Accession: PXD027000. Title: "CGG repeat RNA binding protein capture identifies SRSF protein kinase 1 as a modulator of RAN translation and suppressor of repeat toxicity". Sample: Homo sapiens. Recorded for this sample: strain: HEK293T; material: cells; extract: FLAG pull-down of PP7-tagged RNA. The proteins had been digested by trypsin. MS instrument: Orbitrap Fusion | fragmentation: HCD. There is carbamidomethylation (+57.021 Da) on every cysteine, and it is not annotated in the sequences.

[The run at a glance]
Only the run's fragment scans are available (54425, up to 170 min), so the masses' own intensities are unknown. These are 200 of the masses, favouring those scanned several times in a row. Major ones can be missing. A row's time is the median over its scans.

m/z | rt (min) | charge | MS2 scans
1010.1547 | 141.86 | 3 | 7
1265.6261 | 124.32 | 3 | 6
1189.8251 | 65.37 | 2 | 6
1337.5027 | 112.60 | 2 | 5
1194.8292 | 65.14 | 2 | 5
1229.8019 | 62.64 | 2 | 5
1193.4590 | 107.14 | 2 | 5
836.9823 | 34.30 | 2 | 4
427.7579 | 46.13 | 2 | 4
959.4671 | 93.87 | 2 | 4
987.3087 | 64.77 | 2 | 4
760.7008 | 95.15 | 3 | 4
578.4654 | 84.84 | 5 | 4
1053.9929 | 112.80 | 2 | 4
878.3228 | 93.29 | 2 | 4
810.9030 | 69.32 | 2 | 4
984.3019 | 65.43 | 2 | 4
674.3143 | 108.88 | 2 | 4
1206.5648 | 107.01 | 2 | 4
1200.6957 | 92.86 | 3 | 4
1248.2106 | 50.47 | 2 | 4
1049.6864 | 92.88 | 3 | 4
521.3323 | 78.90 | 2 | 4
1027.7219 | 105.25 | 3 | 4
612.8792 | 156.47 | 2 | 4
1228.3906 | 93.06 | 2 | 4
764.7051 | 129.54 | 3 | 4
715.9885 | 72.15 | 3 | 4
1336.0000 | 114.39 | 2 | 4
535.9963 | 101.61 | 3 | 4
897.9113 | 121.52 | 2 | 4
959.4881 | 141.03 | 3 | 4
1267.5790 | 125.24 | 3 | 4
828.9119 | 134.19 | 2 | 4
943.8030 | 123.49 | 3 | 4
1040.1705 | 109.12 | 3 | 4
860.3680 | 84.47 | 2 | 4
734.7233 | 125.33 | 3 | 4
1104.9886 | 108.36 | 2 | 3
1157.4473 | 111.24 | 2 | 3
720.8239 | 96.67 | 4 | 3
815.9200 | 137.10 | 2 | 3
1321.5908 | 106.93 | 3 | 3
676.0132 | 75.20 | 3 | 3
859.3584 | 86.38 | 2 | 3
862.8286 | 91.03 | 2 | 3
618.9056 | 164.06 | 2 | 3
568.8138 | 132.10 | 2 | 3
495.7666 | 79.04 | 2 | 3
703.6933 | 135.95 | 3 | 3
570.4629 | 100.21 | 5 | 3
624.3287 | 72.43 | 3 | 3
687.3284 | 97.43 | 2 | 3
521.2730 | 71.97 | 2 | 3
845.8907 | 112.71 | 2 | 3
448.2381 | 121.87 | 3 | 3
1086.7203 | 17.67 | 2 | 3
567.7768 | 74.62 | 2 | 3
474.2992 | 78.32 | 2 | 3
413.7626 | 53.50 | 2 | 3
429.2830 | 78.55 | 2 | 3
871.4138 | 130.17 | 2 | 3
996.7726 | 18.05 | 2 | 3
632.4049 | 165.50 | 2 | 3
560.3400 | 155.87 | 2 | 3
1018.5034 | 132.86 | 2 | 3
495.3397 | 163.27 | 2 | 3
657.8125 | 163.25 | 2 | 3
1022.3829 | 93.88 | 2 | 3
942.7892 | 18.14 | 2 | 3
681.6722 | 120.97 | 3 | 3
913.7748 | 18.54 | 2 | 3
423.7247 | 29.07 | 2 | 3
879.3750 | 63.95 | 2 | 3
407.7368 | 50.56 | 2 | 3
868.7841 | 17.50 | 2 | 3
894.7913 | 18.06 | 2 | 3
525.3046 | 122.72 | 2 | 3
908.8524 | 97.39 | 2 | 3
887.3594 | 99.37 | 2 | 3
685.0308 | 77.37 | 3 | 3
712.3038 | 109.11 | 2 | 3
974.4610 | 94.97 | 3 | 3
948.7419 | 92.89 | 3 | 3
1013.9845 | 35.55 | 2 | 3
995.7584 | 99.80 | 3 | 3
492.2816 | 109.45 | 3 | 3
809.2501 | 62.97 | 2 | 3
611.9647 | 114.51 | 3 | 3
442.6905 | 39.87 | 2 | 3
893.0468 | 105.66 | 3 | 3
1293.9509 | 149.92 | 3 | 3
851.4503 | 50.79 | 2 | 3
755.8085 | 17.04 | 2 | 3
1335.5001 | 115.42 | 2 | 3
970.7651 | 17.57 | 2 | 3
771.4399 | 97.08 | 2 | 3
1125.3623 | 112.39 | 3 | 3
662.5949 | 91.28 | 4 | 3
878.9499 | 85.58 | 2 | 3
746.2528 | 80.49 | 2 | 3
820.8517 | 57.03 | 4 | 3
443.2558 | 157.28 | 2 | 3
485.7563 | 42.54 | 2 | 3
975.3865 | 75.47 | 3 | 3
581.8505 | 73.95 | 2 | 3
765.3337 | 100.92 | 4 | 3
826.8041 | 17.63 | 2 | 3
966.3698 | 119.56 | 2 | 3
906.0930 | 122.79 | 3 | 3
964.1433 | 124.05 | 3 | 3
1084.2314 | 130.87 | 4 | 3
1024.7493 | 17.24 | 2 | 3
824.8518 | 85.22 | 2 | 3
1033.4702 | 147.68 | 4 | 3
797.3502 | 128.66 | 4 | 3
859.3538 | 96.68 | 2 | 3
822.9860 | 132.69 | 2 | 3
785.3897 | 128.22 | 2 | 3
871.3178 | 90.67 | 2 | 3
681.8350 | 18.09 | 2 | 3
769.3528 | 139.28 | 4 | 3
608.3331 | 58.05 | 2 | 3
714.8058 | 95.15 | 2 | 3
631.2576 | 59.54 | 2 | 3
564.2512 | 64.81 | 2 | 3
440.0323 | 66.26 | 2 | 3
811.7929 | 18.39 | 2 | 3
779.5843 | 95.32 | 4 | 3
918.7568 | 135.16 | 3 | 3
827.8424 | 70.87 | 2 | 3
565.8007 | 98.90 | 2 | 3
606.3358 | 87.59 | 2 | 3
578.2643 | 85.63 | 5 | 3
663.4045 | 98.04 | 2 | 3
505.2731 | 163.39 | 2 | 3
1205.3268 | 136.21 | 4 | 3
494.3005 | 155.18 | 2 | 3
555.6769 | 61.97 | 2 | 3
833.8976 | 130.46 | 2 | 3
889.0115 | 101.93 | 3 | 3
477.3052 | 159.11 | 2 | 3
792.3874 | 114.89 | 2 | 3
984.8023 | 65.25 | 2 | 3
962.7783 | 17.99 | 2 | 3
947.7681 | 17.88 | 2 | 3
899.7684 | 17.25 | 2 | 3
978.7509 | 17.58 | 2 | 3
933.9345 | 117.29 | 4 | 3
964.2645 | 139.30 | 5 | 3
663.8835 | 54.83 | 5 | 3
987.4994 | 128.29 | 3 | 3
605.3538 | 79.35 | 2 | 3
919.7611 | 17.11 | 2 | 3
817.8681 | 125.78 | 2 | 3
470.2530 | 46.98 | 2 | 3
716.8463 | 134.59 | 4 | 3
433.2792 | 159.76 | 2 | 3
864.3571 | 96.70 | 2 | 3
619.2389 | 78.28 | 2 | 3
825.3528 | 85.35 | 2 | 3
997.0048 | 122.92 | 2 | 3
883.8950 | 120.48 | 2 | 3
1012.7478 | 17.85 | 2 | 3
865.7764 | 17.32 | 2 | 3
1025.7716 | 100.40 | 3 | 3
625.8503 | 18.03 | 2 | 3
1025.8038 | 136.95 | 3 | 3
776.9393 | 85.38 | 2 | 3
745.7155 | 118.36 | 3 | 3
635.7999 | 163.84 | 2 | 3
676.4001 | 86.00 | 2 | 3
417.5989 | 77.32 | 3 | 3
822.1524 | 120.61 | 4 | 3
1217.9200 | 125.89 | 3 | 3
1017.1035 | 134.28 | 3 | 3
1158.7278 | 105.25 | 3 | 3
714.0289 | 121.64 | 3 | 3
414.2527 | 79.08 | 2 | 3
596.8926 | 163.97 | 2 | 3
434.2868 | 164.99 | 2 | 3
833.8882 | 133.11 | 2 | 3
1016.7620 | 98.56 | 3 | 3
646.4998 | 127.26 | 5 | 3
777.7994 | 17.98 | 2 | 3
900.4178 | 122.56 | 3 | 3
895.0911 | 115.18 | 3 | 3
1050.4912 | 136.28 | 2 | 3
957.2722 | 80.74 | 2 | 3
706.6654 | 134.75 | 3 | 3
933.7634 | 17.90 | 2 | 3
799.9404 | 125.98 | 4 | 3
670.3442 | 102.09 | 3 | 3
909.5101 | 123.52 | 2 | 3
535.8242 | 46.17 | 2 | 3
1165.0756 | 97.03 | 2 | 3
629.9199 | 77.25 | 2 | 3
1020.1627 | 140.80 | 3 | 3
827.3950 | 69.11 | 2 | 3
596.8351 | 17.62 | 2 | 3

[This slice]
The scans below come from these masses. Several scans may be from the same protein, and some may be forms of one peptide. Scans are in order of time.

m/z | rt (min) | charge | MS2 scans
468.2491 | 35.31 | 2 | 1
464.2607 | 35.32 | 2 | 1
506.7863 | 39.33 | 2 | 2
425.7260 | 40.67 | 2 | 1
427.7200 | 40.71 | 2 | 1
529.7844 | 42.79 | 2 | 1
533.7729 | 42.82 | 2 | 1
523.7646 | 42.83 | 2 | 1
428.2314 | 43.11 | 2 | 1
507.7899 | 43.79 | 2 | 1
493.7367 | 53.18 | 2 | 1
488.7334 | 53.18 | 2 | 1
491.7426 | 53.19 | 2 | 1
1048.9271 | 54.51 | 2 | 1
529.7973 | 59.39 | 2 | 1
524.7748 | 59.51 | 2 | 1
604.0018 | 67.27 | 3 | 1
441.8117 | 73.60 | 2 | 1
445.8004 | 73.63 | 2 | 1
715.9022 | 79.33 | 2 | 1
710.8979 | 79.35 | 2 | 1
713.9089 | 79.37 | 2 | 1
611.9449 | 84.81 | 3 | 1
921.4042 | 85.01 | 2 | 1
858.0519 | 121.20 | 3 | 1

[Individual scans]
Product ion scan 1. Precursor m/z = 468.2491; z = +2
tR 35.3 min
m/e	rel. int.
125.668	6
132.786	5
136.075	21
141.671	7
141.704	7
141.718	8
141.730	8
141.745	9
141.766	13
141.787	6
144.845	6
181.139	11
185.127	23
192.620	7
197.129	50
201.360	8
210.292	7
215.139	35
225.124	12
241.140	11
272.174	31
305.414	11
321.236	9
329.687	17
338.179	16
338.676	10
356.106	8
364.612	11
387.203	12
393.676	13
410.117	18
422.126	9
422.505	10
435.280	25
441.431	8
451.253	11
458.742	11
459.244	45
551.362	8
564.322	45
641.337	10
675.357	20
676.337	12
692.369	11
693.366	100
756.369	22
Plausible peptides:
  ELEENK[Label:13C(6)15N(2)]R[Label:13C(6)15N(4)] (0.99)
Source protein: Microfibrillar-associated protein 1 (MFAP1, P55081)
Explained peaks:
185.13,y1
321.24,y2
435.28,y3
564.32,y4
693.37,y5
675.36,y5-H2O
676.34,y5-NH3
338.18,y5-H2O++
338.68,y5-NH3++
225.12,b2-H2O
215.14,a2
459.24,prec-H2O++

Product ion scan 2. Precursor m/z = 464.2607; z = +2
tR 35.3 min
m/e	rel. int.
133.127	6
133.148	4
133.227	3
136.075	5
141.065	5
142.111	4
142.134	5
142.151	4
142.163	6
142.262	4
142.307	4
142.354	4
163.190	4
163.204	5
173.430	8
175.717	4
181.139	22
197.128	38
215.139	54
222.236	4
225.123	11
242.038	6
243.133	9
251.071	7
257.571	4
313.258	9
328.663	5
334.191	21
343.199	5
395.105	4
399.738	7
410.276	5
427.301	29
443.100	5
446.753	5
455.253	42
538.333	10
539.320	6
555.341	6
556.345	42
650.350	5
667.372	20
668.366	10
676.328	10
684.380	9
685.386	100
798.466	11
Against scan 1, the neutral mass is about 7.98 Da lighter. Shifted by that mass: that scan's y2 to 313.26, y3 to 427.30, y4 to 556.35, y5 to 685.39.
Plausible peptides:
  ELEENK[Label:2H(4)]R[Label:13C(6)] (0.99)
Source protein: Microfibrillar-associated protein 1 (MFAP1, P55081)
Explained peaks:
181.14,y1
313.26,y2
427.30,y3
556.35,y4
685.39,y5
343.20,y5++
798.47,y6
399.74,y6++
243.13,b2
410.28,y3-NH3
538.33,y4-H2O
539.32,y4-NH3
667.37,y5-H2O
668.37,y5-NH3
334.19,y5-H2O++
225.12,b2-H2O
215.14,a2
455.25,prec-H2O++

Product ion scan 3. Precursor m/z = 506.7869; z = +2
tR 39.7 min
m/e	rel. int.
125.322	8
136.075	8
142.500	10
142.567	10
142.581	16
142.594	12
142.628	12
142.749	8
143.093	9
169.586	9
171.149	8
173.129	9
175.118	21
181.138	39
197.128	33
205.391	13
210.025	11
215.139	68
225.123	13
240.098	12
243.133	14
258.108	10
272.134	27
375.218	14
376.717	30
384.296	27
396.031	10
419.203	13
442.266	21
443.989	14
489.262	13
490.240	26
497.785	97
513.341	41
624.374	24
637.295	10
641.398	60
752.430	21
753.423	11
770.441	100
Plausible peptides:
  ELEQEAK[Label:2H(4)]R[Label:13C(6)] (0.99)
Source protein: Microfibrillar-associated protein 1 (MFAP1, P55081)
Explained peaks:
181.14,y1
384.30,y3
513.34,y4
641.40,y5
770.44,y6
442.27,y7++
243.13,b2
624.37,y5-NH3
752.43,y6-H2O
376.72,y6-H2O++
225.12,b2-H2O
215.14,a2
497.79,prec-H2O++
240.10,int EQ-H2O
258.11,int EQ

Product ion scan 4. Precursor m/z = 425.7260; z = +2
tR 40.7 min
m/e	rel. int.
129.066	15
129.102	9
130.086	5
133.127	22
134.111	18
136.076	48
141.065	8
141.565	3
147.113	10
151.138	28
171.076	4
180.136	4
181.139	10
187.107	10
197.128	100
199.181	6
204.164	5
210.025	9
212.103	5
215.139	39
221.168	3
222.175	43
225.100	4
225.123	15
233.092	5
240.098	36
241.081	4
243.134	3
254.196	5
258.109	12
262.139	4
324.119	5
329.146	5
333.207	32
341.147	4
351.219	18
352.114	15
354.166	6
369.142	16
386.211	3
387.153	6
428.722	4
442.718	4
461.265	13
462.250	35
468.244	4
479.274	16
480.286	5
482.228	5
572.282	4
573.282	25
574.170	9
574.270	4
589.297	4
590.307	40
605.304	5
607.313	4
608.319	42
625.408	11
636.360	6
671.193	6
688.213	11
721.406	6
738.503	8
Relative to scan 3, this peptide measures about 162.12 Da lighter. The peaks in common include that scan's b2. Moved by the same mass: that scan's y3 to 222.18 (y2 here), y4 to 351.22 (y3 here), y5 to 479.27 (y4 here), y6 to 608.32 (y5 here).
Plausible peptides:
  ELEQEAK[Label:2H(4)] (0.99)
Source protein: Microfibrillar-associated protein 1 (MFAP1, P55081) (or a close relative)
Explained peaks:
151.14,y1
222.18,y2
351.22,y3
479.27,y4
608.32,y5
721.41,y6
243.13,b2
133.13,y1-H2O
134.11,y1-NH3
204.16,y2-H2O
333.21,y3-H2O
461.27,y4-H2O
462.25,y4-NH3
590.31,y5-H2O
225.12,b2-H2O
354.17,b3-H2O
482.23,b4-H2O
215.14,a2
240.10,int EQ-H2O
258.11,int EQ
329.15,int QEA
369.14,int EQE-H2O
387.15,int EQE

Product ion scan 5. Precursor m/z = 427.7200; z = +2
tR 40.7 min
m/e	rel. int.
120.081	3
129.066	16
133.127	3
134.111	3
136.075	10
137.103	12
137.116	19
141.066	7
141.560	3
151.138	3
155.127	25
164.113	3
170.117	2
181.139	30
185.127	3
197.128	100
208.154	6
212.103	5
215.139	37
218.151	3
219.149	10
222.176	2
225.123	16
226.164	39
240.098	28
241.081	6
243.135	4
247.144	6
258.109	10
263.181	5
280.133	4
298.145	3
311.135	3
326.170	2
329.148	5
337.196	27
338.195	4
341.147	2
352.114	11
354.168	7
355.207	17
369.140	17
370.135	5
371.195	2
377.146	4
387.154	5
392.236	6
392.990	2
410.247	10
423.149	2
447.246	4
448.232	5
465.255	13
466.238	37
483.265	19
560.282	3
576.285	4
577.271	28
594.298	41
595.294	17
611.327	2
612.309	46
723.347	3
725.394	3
Compared with scan 4, the neutral mass is about 3.99 Da heavier. The peaks in common include that scan's b2. Shifted by that mass: that scan's y1 to 155.13, y2 to 226.16, y3 to 355.21, y4 to 483.27, y5 to 612.31.
Plausible peptides:
  ELEQEAK[Label:13C(6)15N(2)] (0.99)
Source protein: Microfibrillar-associated protein 1 (MFAP1, P55081) (or a close relative)
Explained peaks:
155.13,y1
226.16,y2
355.21,y3
483.27,y4
612.31,y5
725.39,y6
243.14,b2
137.12,y1-H2O
208.15,y2-H2O
337.20,y3-H2O
465.26,y4-H2O
466.24,y4-NH3
594.30,y5-H2O
298.15,y5-NH3++
225.12,b2-H2O
354.17,b3-H2O
215.14,a2
240.10,int EQ-H2O
258.11,int EQ
311.14,int QEA-H2O
329.15,int QEA
369.14,int EQE-H2O
371.20,int LEQ
387.15,int EQE

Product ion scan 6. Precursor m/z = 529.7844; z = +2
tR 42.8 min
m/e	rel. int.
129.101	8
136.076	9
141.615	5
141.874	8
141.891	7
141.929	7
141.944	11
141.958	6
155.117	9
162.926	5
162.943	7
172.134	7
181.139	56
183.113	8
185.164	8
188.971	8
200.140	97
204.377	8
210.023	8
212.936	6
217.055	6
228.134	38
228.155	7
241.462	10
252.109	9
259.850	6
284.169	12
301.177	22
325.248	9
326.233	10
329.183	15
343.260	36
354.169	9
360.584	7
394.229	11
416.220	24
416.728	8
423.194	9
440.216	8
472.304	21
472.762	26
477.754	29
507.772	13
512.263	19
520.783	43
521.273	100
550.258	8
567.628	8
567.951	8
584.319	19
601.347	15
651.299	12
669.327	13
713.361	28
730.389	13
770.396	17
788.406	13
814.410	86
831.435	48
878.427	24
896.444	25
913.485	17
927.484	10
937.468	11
Plausible peptides:
  NLTEEER[Label:13C(6)]R[Label:13C(6)] (0.99)
Source protein: Microfibrillar-associated protein 1 (MFAP1, P55081)
Explained peaks:
181.14,y1
343.26,y2
472.30,y3
601.35,y4
301.18,y4++
730.39,y5
831.44,y6
416.22,y6++
472.76,y7++
228.13,b2
329.18,b3
878.43,b7
325.25,y2-H2O
326.23,y2-NH3
584.32,y4-NH3
713.36,y5-NH3
814.41,y6-NH3
440.22,b4-H2O
200.14,a2
520.78,prec-H2O++
521.27,prec-NH3++
550.26,int EEER[Label:13C(6)]

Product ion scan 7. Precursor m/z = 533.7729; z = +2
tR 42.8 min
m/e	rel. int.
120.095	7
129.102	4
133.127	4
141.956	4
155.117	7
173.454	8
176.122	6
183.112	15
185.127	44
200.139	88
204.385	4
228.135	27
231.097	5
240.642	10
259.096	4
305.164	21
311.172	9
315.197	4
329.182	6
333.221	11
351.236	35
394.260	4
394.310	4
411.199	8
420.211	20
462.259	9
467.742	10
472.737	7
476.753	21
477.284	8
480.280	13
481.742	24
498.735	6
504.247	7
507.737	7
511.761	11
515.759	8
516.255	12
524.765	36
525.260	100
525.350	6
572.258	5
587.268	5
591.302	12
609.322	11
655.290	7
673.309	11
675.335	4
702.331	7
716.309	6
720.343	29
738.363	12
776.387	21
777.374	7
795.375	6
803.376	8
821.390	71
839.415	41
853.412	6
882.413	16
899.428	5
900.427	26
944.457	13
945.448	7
Against scan 6, this peptide measures about 7.98 Da heavier. Shared peaks include scan 6's b2 and b3. Moved by the same mass, divided by the ion's charge: scan 6's y2 to 351.24, y3 to 480.28, y4 to 609.32, y4++ to 305.16, y5 to 738.36.
Plausible peptides:
  NLTEEER[Label:13C(6)15N(4)]R[Label:13C(6)15N(4)] (0.99)
Source protein: Microfibrillar-associated protein 1 (MFAP1, P55081)
Explained peaks:
185.13,y1
351.24,y2
480.28,y3
609.32,y4
305.16,y4++
738.36,y5
839.42,y6
420.21,y6++
476.75,y7++
228.14,b2
329.18,b3
587.27,b5
716.31,b6
882.41,b7
411.20,y6-H2O++
467.74,y7-H2O++
311.17,b3-H2O
200.14,a2
524.77,prec-H2O++
525.26,prec-NH3++
231.10,int TE

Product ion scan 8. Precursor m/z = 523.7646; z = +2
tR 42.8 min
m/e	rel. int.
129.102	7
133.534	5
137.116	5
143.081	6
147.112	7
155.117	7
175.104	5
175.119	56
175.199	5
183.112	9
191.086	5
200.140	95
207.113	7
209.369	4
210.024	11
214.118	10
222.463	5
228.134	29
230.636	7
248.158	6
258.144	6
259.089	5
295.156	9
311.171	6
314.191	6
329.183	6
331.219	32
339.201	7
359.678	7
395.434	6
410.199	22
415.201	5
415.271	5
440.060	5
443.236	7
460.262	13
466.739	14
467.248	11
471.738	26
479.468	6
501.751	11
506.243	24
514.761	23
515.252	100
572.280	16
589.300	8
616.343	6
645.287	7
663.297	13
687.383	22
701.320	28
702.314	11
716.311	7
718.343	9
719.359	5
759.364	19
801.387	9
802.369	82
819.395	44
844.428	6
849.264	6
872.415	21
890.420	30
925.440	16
Against scan 6, this peptide measures about 12.04 Da lighter. Recurring here: scan 6's b2 and b3. Shifted by that mass, divided by the ion's charge: scan 6's y2 to 331.22, y3 to 460.26, y4 to 589.30, y4++ to 295.16, y5 to 718.34.
Plausible peptides:
  NLTEEERR (0.99)
Source protein: Microfibrillar-associated protein 1 (MFAP1, P55081)
Explained peaks:
175.12,y1
331.22,y2
460.26,y3
589.30,y4
295.16,y4++
718.34,y5
359.68,y5++
819.40,y6
410.20,y6++
466.74,y7++
228.13,b2
329.18,b3
716.31,b6
872.42,b7
314.19,y2-NH3
443.24,y3-NH3
572.28,y4-NH3
701.32,y5-NH3
801.39,y6-H2O
802.37,y6-NH3
311.17,b3-H2O
200.14,a2
514.76,prec-H2O++
515.25,prec-NH3++

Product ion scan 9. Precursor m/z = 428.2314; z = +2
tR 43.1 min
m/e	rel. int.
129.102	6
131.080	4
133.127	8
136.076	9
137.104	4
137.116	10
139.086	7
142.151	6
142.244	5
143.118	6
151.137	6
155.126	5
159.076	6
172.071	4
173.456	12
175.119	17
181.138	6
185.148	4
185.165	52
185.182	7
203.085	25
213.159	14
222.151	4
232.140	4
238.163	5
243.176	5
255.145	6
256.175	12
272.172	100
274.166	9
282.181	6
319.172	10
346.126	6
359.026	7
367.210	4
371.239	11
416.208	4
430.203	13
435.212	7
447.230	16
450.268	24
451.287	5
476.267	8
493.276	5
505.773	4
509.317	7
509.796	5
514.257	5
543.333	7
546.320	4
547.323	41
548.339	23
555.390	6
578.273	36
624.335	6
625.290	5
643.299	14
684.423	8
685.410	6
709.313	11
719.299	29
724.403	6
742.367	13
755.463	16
Plausible peptides:
  IVEEETK[Label:13C(6)15N(2)] (0.90)
Source protein: Microfibrillar-associated protein 1 (MFAP1, P55081)
Explained peaks:
155.13,y1
256.18,y2
514.26,y4
643.30,y5
742.37,y6
213.16,b2
137.12,y1-H2O
238.16,y2-H2O
625.29,y5-H2O
185.17,a2

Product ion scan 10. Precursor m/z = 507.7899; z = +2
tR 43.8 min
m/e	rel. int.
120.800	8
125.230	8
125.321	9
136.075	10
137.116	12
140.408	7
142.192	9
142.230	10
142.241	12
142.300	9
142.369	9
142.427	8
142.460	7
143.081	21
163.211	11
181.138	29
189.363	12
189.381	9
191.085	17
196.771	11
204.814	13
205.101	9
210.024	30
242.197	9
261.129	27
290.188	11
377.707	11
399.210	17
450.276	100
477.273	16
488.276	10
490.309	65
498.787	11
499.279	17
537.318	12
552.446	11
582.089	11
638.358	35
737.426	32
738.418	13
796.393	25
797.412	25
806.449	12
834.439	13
Plausible peptides:
  DR[Label:13C(6)]VTVQER[Label:13C(6)] (0.99)
Source protein: Microfibrillar-associated protein 1 (MFAP1, P55081)
Explained peaks:
181.14,y1
537.32,y4
638.36,y5
737.43,y6
450.28,y7++
834.44,b7
261.13,b2-NH3
806.45,a7
498.79,prec-H2O++
499.28,prec-NH3++

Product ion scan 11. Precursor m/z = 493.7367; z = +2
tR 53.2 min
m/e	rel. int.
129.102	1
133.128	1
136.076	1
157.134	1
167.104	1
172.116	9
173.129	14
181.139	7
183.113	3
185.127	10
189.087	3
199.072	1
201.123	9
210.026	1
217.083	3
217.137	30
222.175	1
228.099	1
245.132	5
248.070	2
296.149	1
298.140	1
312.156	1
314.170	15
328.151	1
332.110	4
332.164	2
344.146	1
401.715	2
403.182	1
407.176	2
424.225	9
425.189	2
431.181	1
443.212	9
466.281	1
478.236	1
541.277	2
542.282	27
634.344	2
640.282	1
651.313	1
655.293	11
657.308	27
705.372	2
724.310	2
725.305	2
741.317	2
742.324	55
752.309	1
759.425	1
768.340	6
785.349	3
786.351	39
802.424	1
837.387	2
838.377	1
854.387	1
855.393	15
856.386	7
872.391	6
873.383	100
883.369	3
Plausible peptides:
  ISEDVEER[Label:13C(6)15N(4)] (0.99)
Source protein: Microfibrillar-associated protein 1 (MFAP1, P55081)
Explained peaks:
185.13,y1
314.17,y2
443.21,y3
542.28,y4
657.31,y5
786.35,y6
873.38,y7
201.12,b2
640.28,y5-NH3
768.34,y6-H2O
183.11,b2-H2O
312.16,b3-H2O
655.29,b6-H2O
173.13,a2
189.09,int SE-CO
199.07,int SE-H2O
217.08,int SE
332.11,int SED
344.15,int EDV
431.18,int SEDV

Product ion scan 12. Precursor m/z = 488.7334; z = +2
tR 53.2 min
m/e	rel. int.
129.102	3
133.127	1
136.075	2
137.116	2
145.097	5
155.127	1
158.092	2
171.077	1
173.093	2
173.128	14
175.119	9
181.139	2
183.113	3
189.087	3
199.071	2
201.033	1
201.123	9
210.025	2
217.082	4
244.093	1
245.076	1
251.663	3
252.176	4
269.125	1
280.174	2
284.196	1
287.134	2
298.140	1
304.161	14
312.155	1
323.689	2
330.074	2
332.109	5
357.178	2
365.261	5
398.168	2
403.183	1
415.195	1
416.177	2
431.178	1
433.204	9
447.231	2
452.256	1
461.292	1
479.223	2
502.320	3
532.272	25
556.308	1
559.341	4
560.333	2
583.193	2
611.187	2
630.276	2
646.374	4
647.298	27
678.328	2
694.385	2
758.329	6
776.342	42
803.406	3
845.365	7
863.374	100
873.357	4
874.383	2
Relative to scan 11, the neutral mass is about 10.01 Da lighter. The peaks in common include that scan's b2. Moved by the same mass: scan 11's y1 to 175.12, y2 to 304.16, y3 to 433.20, y4 to 532.27, y5 to 647.30.
Plausible peptides:
  ISEDVEER (0.99)
Source protein: Microfibrillar-associated protein 1 (MFAP1, P55081)
Explained peaks:
175.12,y1
304.16,y2
433.20,y3
532.27,y4
647.30,y5
776.34,y6
863.37,y7
201.12,b2
158.09,y1-NH3
287.13,y2-NH3
415.20,y3-H2O
416.18,y3-NH3
630.28,y5-NH3
758.33,y6-H2O
845.37,y7-H2O
183.11,b2-H2O
312.16,b3-H2O
173.13,a2
189.09,int SE-CO
199.07,int SE-H2O
217.08,int SE
245.08,int ED
332.11,int SED
431.18,int SEDV

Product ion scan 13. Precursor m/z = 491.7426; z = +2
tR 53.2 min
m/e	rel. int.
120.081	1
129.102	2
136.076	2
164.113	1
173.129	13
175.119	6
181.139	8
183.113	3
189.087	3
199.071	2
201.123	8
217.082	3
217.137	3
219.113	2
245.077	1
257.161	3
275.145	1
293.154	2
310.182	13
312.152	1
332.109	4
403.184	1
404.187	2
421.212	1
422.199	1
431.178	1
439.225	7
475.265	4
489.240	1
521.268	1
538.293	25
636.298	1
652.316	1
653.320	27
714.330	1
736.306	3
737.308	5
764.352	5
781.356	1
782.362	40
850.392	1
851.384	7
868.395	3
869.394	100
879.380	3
Relative to scan 12, the neutral mass is about 6.02 Da heavier. The peaks in common include scan 12's b2. Moved by the same mass: that scan's y1 to 181.14, y2 to 310.18, y3 to 439.23, y4 to 538.29, y5 to 653.32.
Plausible peptides:
  ISEDVEER[Label:13C(6)] (0.99)
Source protein: Microfibrillar-associated protein 1 (MFAP1, P55081)
Explained peaks:
181.14,y1
310.18,y2
439.23,y3
538.29,y4
653.32,y5
782.36,y6
869.39,y7
201.12,b2
164.11,y1-NH3
293.15,y2-NH3
421.21,y3-H2O
422.20,y3-NH3
521.27,y4-NH3
636.30,y5-NH3
764.35,y6-H2O
851.38,y7-H2O
183.11,b2-H2O
312.15,b3-H2O
173.13,a2
189.09,int SE-CO
199.07,int SE-H2O
217.08,int SE
245.08,int ED
332.11,int SED
431.18,int SEDV

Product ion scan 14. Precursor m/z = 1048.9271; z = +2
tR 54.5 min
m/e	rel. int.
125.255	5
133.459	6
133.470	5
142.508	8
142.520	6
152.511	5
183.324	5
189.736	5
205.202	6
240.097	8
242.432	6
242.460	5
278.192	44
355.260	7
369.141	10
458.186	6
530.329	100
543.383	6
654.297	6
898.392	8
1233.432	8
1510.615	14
Plausible peptides:
  EQEAEPEEQEEDSSSDPR[Label:13C(6)] (0.60)
Source protein: Microfibrillar-associated protein 1 (MFAP1, P55081), if the peptide is right
Explained peaks:
278.19,y2
898.39,y8
1510.62,y13
458.19,b4
240.10,b2-H2O
369.14,b3-H2O

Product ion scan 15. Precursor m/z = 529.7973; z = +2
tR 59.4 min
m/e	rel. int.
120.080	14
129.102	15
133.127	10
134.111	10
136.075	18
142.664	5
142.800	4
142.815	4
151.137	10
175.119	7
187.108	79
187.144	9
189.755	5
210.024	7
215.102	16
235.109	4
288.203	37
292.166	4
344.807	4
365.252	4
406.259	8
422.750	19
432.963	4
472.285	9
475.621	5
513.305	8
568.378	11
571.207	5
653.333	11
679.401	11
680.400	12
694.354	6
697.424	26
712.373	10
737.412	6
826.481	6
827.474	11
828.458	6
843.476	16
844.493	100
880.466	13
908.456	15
Plausible peptides:
  DVFER[Label:13C(6)]PSAK[Label:2H(4)] (0.99)
Source protein: Microfibrillar-associated protein 1 (MFAP1, P55081)
Explained peaks:
151.14,y1
406.26,y4
568.38,y5
697.42,y6
844.49,y7
422.75,y7++
472.29,y8++
215.10,b2
653.33,b5
908.46,b8
133.13,y1-H2O
134.11,y1-NH3
680.40,y6-NH3
826.48,y7-H2O
827.47,y7-NH3
187.11,a2
880.47,a8
120.08,immonium F

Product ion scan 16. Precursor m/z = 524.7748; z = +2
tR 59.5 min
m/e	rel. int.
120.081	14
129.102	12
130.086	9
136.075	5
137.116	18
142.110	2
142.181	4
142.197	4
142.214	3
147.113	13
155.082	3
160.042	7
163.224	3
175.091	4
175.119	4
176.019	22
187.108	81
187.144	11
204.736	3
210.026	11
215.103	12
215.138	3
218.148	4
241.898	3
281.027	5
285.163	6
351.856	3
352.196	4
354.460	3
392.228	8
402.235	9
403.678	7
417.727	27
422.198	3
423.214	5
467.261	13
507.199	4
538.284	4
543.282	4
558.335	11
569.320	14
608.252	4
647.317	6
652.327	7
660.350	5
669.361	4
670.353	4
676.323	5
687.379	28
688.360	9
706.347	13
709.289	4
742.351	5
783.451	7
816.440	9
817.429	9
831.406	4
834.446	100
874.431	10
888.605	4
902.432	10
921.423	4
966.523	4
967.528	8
Relative to scan 15, this peptide measures about 10.04 Da lighter. The peaks in common include scan 15's b2. Moved by the same mass, divided by the ion's charge: scan 15's y5 to 558.34, y6 to 687.38, y7 to 834.45, y7++ to 417.73, y8++ to 467.26.
Plausible peptides:
  DVFERPSAK (0.99)
Source protein: Microfibrillar-associated protein 1 (MFAP1, P55081)
Explained peaks:
147.11,y1
218.15,y2
402.24,y4
558.34,y5
687.38,y6
834.45,y7
417.73,y7++
467.26,y8++
215.10,b2
647.32,b5
831.41,b7
902.43,b8
129.10,y1-H2O
130.09,y1-NH3
670.35,y6-NH3
816.44,y7-H2O
187.11,a2
120.08,immonium F

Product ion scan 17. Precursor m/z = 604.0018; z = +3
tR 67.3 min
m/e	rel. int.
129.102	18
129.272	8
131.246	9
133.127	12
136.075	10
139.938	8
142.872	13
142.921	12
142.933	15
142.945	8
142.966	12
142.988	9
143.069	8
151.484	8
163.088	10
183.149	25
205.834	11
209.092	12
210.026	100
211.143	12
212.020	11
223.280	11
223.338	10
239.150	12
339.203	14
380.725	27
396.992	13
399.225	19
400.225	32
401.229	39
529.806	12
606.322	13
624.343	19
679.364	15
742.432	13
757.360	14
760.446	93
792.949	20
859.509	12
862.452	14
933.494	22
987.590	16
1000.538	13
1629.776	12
Plausible peptides:
  QPPIQSTAGAVPVR[Label:13C(6)15N(4)]NEK[Label:13C(6)15N(2)] (0.80)
Source protein: Microfibrillar-associated protein 1 (MFAP1, P55081), if the peptide is right
Explained peaks:
760.45,y6
380.73,y6++
859.51,y7
529.81,y10++
792.95,y15++
742.43,y6-H2O
679.36,y13-NH3++
209.09,b2-NH3
862.45,b9-H2O
339.20,int PIQ
606.32,int PVR[Label:13C(6)15N(4)]NE

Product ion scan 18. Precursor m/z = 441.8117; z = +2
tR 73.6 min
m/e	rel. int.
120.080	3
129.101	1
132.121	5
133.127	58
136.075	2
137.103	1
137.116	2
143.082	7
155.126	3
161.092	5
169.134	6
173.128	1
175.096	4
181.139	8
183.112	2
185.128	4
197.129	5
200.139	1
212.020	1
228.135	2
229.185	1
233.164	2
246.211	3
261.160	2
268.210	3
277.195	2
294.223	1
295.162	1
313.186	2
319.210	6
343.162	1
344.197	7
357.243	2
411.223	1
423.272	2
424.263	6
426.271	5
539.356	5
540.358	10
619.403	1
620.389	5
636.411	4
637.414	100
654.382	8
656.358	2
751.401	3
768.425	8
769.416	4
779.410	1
Plausible peptides:
  LK[Label:2H(4)]PVFIR[Label:13C(6)] (0.95)
Source protein: Microfibrillar-associated protein 1 (MFAP1, P55081)
Explained peaks:
181.14,y1
294.22,y2
540.36,y4
637.41,y5
319.21,y5++
246.21,b2
277.20,y2-NH3
424.26,y3-NH3
620.39,y5-NH3
229.19,b2-NH3
169.13,int PV-CO
197.13,int PV
233.16,int FI-CO
261.16,int FI
344.20,int PVF
120.08,immonium F

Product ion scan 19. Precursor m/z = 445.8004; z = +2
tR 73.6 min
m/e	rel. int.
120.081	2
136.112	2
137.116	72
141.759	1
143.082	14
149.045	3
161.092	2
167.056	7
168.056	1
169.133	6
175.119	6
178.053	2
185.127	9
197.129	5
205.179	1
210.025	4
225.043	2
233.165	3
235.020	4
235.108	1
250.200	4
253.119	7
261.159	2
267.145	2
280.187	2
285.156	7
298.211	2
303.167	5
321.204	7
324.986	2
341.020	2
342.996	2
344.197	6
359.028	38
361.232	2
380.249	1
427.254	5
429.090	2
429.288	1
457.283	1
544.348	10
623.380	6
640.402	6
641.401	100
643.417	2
Plausible peptides:
  LK[Label:13C(6)15N(2)]PVFIR[Label:13C(6)15N(4)] (0.90)
Source protein: Microfibrillar-associated protein 1 (MFAP1, P55081)
Explained peaks:
185.13,y1
298.21,y2
544.35,y4
641.40,y5
321.20,y5++
250.20,b2
344.20,int PVF
457.28,int PVFI
120.08,immonium F

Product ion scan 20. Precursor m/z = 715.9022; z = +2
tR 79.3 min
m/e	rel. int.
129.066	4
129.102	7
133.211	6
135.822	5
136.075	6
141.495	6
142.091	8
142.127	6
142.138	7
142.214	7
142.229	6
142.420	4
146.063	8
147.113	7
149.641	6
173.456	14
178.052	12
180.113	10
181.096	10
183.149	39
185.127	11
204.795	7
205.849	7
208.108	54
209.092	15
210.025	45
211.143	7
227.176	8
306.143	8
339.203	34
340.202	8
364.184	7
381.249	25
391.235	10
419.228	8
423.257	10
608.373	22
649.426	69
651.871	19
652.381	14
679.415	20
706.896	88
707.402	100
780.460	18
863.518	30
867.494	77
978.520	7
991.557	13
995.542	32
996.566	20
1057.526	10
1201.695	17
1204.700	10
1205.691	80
Plausible peptides:
  QPPIQSTAGAVPVR[Label:13C(6)15N(4)] (0.99)
Source protein: Microfibrillar-associated protein 1 (MFAP1, P55081)
Explained peaks:
185.13,y1
381.25,y3
608.37,y6
679.42,y7
780.46,y8
867.49,y9
995.54,y10
1205.69,y12
651.87,y13++
978.52,y10-NH3
208.11,b2-H2O
209.09,b2-NH3
306.14,b3-NH3
419.23,b4-NH3
706.90,prec-H2O++
707.40,prec-NH3++
129.07,int AG
183.15,int PI-CO
211.14,int PI
339.20,int PIQ

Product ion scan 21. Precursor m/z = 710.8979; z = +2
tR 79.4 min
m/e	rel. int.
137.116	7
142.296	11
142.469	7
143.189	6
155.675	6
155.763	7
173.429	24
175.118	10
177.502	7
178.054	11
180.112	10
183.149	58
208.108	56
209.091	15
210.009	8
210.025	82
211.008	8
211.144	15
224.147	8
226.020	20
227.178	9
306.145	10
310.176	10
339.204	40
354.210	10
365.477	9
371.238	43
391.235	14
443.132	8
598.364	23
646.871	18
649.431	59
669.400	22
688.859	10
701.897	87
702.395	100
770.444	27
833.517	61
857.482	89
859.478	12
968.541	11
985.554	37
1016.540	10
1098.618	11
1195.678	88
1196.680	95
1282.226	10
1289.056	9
Compared with scan 20, the neutral mass is about 10.01 Da lighter. Moved by the same mass: scan 20's y1 to 175.12, y3 to 371.24, y6 to 598.36, y7 to 669.40, y8 to 770.44.
Plausible peptides:
  QPPIQSTAGAVPVR (0.99)
Source protein: Microfibrillar-associated protein 1 (MFAP1, P55081)
Explained peaks:
175.12,y1
371.24,y3
598.36,y6
669.40,y7
770.44,y8
857.48,y9
985.55,y10
1098.62,y11
1195.68,y12
646.87,y13++
354.21,y3-NH3
208.11,b2-H2O
209.09,b2-NH3
306.15,b3-NH3
701.90,prec-H2O++
702.40,prec-NH3++
183.15,int PI-CO
211.14,int PI
339.20,int PIQ
1196.68,y12 isotope

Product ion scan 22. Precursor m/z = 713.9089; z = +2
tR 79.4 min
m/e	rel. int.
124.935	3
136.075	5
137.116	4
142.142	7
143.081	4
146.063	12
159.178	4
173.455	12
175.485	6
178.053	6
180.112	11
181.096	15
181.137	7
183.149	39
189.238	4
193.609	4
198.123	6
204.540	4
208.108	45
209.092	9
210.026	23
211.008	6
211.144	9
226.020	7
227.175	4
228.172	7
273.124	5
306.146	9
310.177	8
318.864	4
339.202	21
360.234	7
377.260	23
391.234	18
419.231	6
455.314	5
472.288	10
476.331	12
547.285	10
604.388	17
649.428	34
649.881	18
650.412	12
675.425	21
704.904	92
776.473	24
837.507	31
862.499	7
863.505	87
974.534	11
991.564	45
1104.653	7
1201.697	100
Against scan 21, the neutral mass is about 6.02 Da heavier. Shifted by that mass: that scan's y1 to 181.14, y3 to 377.26, y6 to 604.39, y7 to 675.43, y8 to 776.47.
Plausible peptides:
  QPPIQSTAGAVPVR[Label:13C(6)] (0.99)
Source protein: Microfibrillar-associated protein 1 (MFAP1, P55081)
Explained peaks:
181.14,y1
377.26,y3
476.33,y4
604.39,y6
675.43,y7
776.47,y8
863.51,y9
991.56,y10
1104.65,y11
1201.70,y12
649.88,y13++
360.23,y3-NH3
974.53,y10-NH3
208.11,b2-H2O
209.09,b2-NH3
306.15,b3-NH3
419.23,b4-NH3
547.29,b5-NH3
198.12,a2
704.90,prec-H2O++
183.15,int PI-CO
211.14,int PI
339.20,int PIQ

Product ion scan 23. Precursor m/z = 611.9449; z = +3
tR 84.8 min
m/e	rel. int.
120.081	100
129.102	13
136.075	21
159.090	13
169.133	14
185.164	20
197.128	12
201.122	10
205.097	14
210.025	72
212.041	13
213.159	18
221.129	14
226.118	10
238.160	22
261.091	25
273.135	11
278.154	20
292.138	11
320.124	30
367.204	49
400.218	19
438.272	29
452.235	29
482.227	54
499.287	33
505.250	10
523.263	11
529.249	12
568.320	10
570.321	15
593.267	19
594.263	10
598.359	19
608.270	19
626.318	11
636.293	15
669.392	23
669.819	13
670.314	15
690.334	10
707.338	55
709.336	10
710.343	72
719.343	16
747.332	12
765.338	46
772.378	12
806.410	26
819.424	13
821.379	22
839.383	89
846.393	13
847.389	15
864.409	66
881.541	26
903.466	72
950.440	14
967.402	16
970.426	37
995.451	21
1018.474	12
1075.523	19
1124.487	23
Plausible peptides:
  K[Label:2H(4)]NEEMEVMEVEDEGR[Label:13C(6)] (0.99)
Source protein: Microfibrillar-associated protein 1 (MFAP1, P55081)
Explained peaks:
238.16,y2
367.20,y3
482.23,y4
710.34,y6
839.38,y7
970.43,y8
505.25,b4
636.29,b5
765.34,b6
864.41,b7
995.45,b8
1124.49,b9
593.27,y5-H2O
821.38,y7-H2O
747.33,b6-H2O
846.39,b7-H2O
847.39,b7-NH3

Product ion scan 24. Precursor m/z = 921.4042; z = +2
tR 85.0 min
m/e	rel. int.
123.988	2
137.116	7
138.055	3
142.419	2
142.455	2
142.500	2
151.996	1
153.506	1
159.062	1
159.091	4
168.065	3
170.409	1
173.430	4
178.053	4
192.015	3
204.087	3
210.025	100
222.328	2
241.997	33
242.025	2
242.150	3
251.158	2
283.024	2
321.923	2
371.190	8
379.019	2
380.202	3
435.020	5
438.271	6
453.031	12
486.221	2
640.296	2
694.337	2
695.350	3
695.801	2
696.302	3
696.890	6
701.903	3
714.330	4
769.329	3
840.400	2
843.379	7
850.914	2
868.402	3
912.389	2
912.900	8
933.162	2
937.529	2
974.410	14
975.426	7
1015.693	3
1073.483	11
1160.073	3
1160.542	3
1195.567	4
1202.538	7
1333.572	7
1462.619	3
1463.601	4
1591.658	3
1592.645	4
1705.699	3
Plausible peptides:
  K[Label:13C(6)15N(2)]NEEMEVMEVEDEGR[Label:13C(6)15N(4)] (0.99)
Source protein: Microfibrillar-associated protein 1 (MFAP1, P55081)
Explained peaks:
242.15,y2
371.19,y3
486.22,y4
714.33,y6
843.38,y7
974.41,y8
1073.48,y9
1202.54,y10
1333.57,y11
1462.62,y12
1591.66,y13
1705.70,y14
251.16,b2
380.20,b3
640.30,b5
769.33,b6
868.40,b7
840.40,a7
912.39,prec-H2O++
912.90,prec-NH3++

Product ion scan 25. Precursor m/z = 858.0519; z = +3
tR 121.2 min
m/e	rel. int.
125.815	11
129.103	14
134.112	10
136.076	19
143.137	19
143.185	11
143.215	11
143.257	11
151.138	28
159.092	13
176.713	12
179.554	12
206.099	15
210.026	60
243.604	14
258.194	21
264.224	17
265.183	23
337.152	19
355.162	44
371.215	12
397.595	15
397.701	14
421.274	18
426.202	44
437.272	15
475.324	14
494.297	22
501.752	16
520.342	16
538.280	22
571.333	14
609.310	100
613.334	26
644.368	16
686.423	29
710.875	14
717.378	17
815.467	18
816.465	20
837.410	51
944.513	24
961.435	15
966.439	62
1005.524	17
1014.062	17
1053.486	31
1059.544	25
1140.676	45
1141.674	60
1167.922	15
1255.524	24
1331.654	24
Plausible peptides:
  R[Label:13C(6)]PDYAPMESSDEEDEEFQFIK[Label:2H(4)] (0.99)
Source protein: Microfibrillar-associated protein 1 (MFAP1, P55081)
Explained peaks:
151.14,y1
264.22,y2
686.42,y5
815.47,y6
944.51,y7
1059.54,y8
538.28,b4
609.31,b5
837.41,b7
966.44,b8
1053.49,b9
1255.52,b11
134.11,y1-NH3
136.08,immonium Y

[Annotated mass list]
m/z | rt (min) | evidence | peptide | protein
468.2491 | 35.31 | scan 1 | ELEENK[Label:13C(6)15N(2)]R[Label:13C(6)15N(4)] | MFAP1
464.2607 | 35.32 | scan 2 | ELEENK[Label:2H(4)]R[Label:13C(6)] | MFAP1
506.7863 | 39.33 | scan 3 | ELEQEAK[Label:2H(4)]R[Label:13C(6)] | MFAP1
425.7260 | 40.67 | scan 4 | ELEQEAK[Label:2H(4)] | MFAP1 (or a close relative)
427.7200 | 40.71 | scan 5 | ELEQEAK[Label:13C(6)15N(2)] | MFAP1 (or a close relative)
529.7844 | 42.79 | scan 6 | NLTEEER[Label:13C(6)]R[Label:13C(6)] | MFAP1
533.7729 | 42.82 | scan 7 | NLTEEER[Label:13C(6)15N(4)]R[Label:13C(6)15N(4)] | MFAP1
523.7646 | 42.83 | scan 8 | NLTEEERR | MFAP1
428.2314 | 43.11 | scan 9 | IVEEETK[Label:13C(6)15N(2)] | MFAP1
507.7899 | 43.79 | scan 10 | DR[Label:13C(6)]VTVQER[Label:13C(6)] | MFAP1
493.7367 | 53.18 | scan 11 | ISEDVEER[Label:13C(6)15N(4)] | MFAP1
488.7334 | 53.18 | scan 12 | ISEDVEER | MFAP1
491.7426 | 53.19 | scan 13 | ISEDVEER[Label:13C(6)] | MFAP1
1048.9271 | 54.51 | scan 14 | EQEAEPEEQEEDSSSDPR[Label:13C(6)] (uncertain) | MFAP1, if the peptide is right
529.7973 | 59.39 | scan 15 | DVFER[Label:13C(6)]PSAK[Label:2H(4)] | MFAP1
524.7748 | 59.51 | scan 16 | DVFERPSAK | MFAP1
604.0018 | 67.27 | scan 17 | QPPIQSTAGAVPVR[Label:13C(6)15N(4)]NEK[Label:13C(6)15N(2)] (uncertain) | MFAP1, if the peptide is right
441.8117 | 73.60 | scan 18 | LK[Label:2H(4)]PVFIR[Label:13C(6)] | MFAP1
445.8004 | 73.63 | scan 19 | LK[Label:13C(6)15N(2)]PVFIR[Label:13C(6)15N(4)] | MFAP1
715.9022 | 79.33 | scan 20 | QPPIQSTAGAVPVR[Label:13C(6)15N(4)] | MFAP1
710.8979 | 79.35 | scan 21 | QPPIQSTAGAVPVR | MFAP1
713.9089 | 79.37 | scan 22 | QPPIQSTAGAVPVR[Label:13C(6)] | MFAP1
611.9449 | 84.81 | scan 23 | K[Label:2H(4)]NEEMEVMEVEDEGR[Label:13C(6)] | MFAP1
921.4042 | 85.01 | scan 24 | K[Label:13C(6)15N(2)]NEEMEVMEVEDEGR[Label:13C(6)15N(4)] | MFAP1
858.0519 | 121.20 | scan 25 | R[Label:13C(6)]PDYAPMESSDEEDEEFQFIK[Label:2H(4)] | MFAP1

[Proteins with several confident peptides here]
- Scans 1, 2, 3, 4, 5, 6, 7, 8, 9, 10, 11, 12, 13, 15, 16, 18, 19, 20, 21, 22, 23, 24 and 25: 12 peptides of Microfibrillar-associated protein 1 (MFAP1, P55081). These scans cover residues 10-23, 44-64, 93-100, 160-174, 199-205, 208-215, 224-231, 243-249, 251-257, 309-316 and 426-434 of its 439 residues. 1 of the peptides could also come from a close relative. Scans 14 and 17 may belong here too.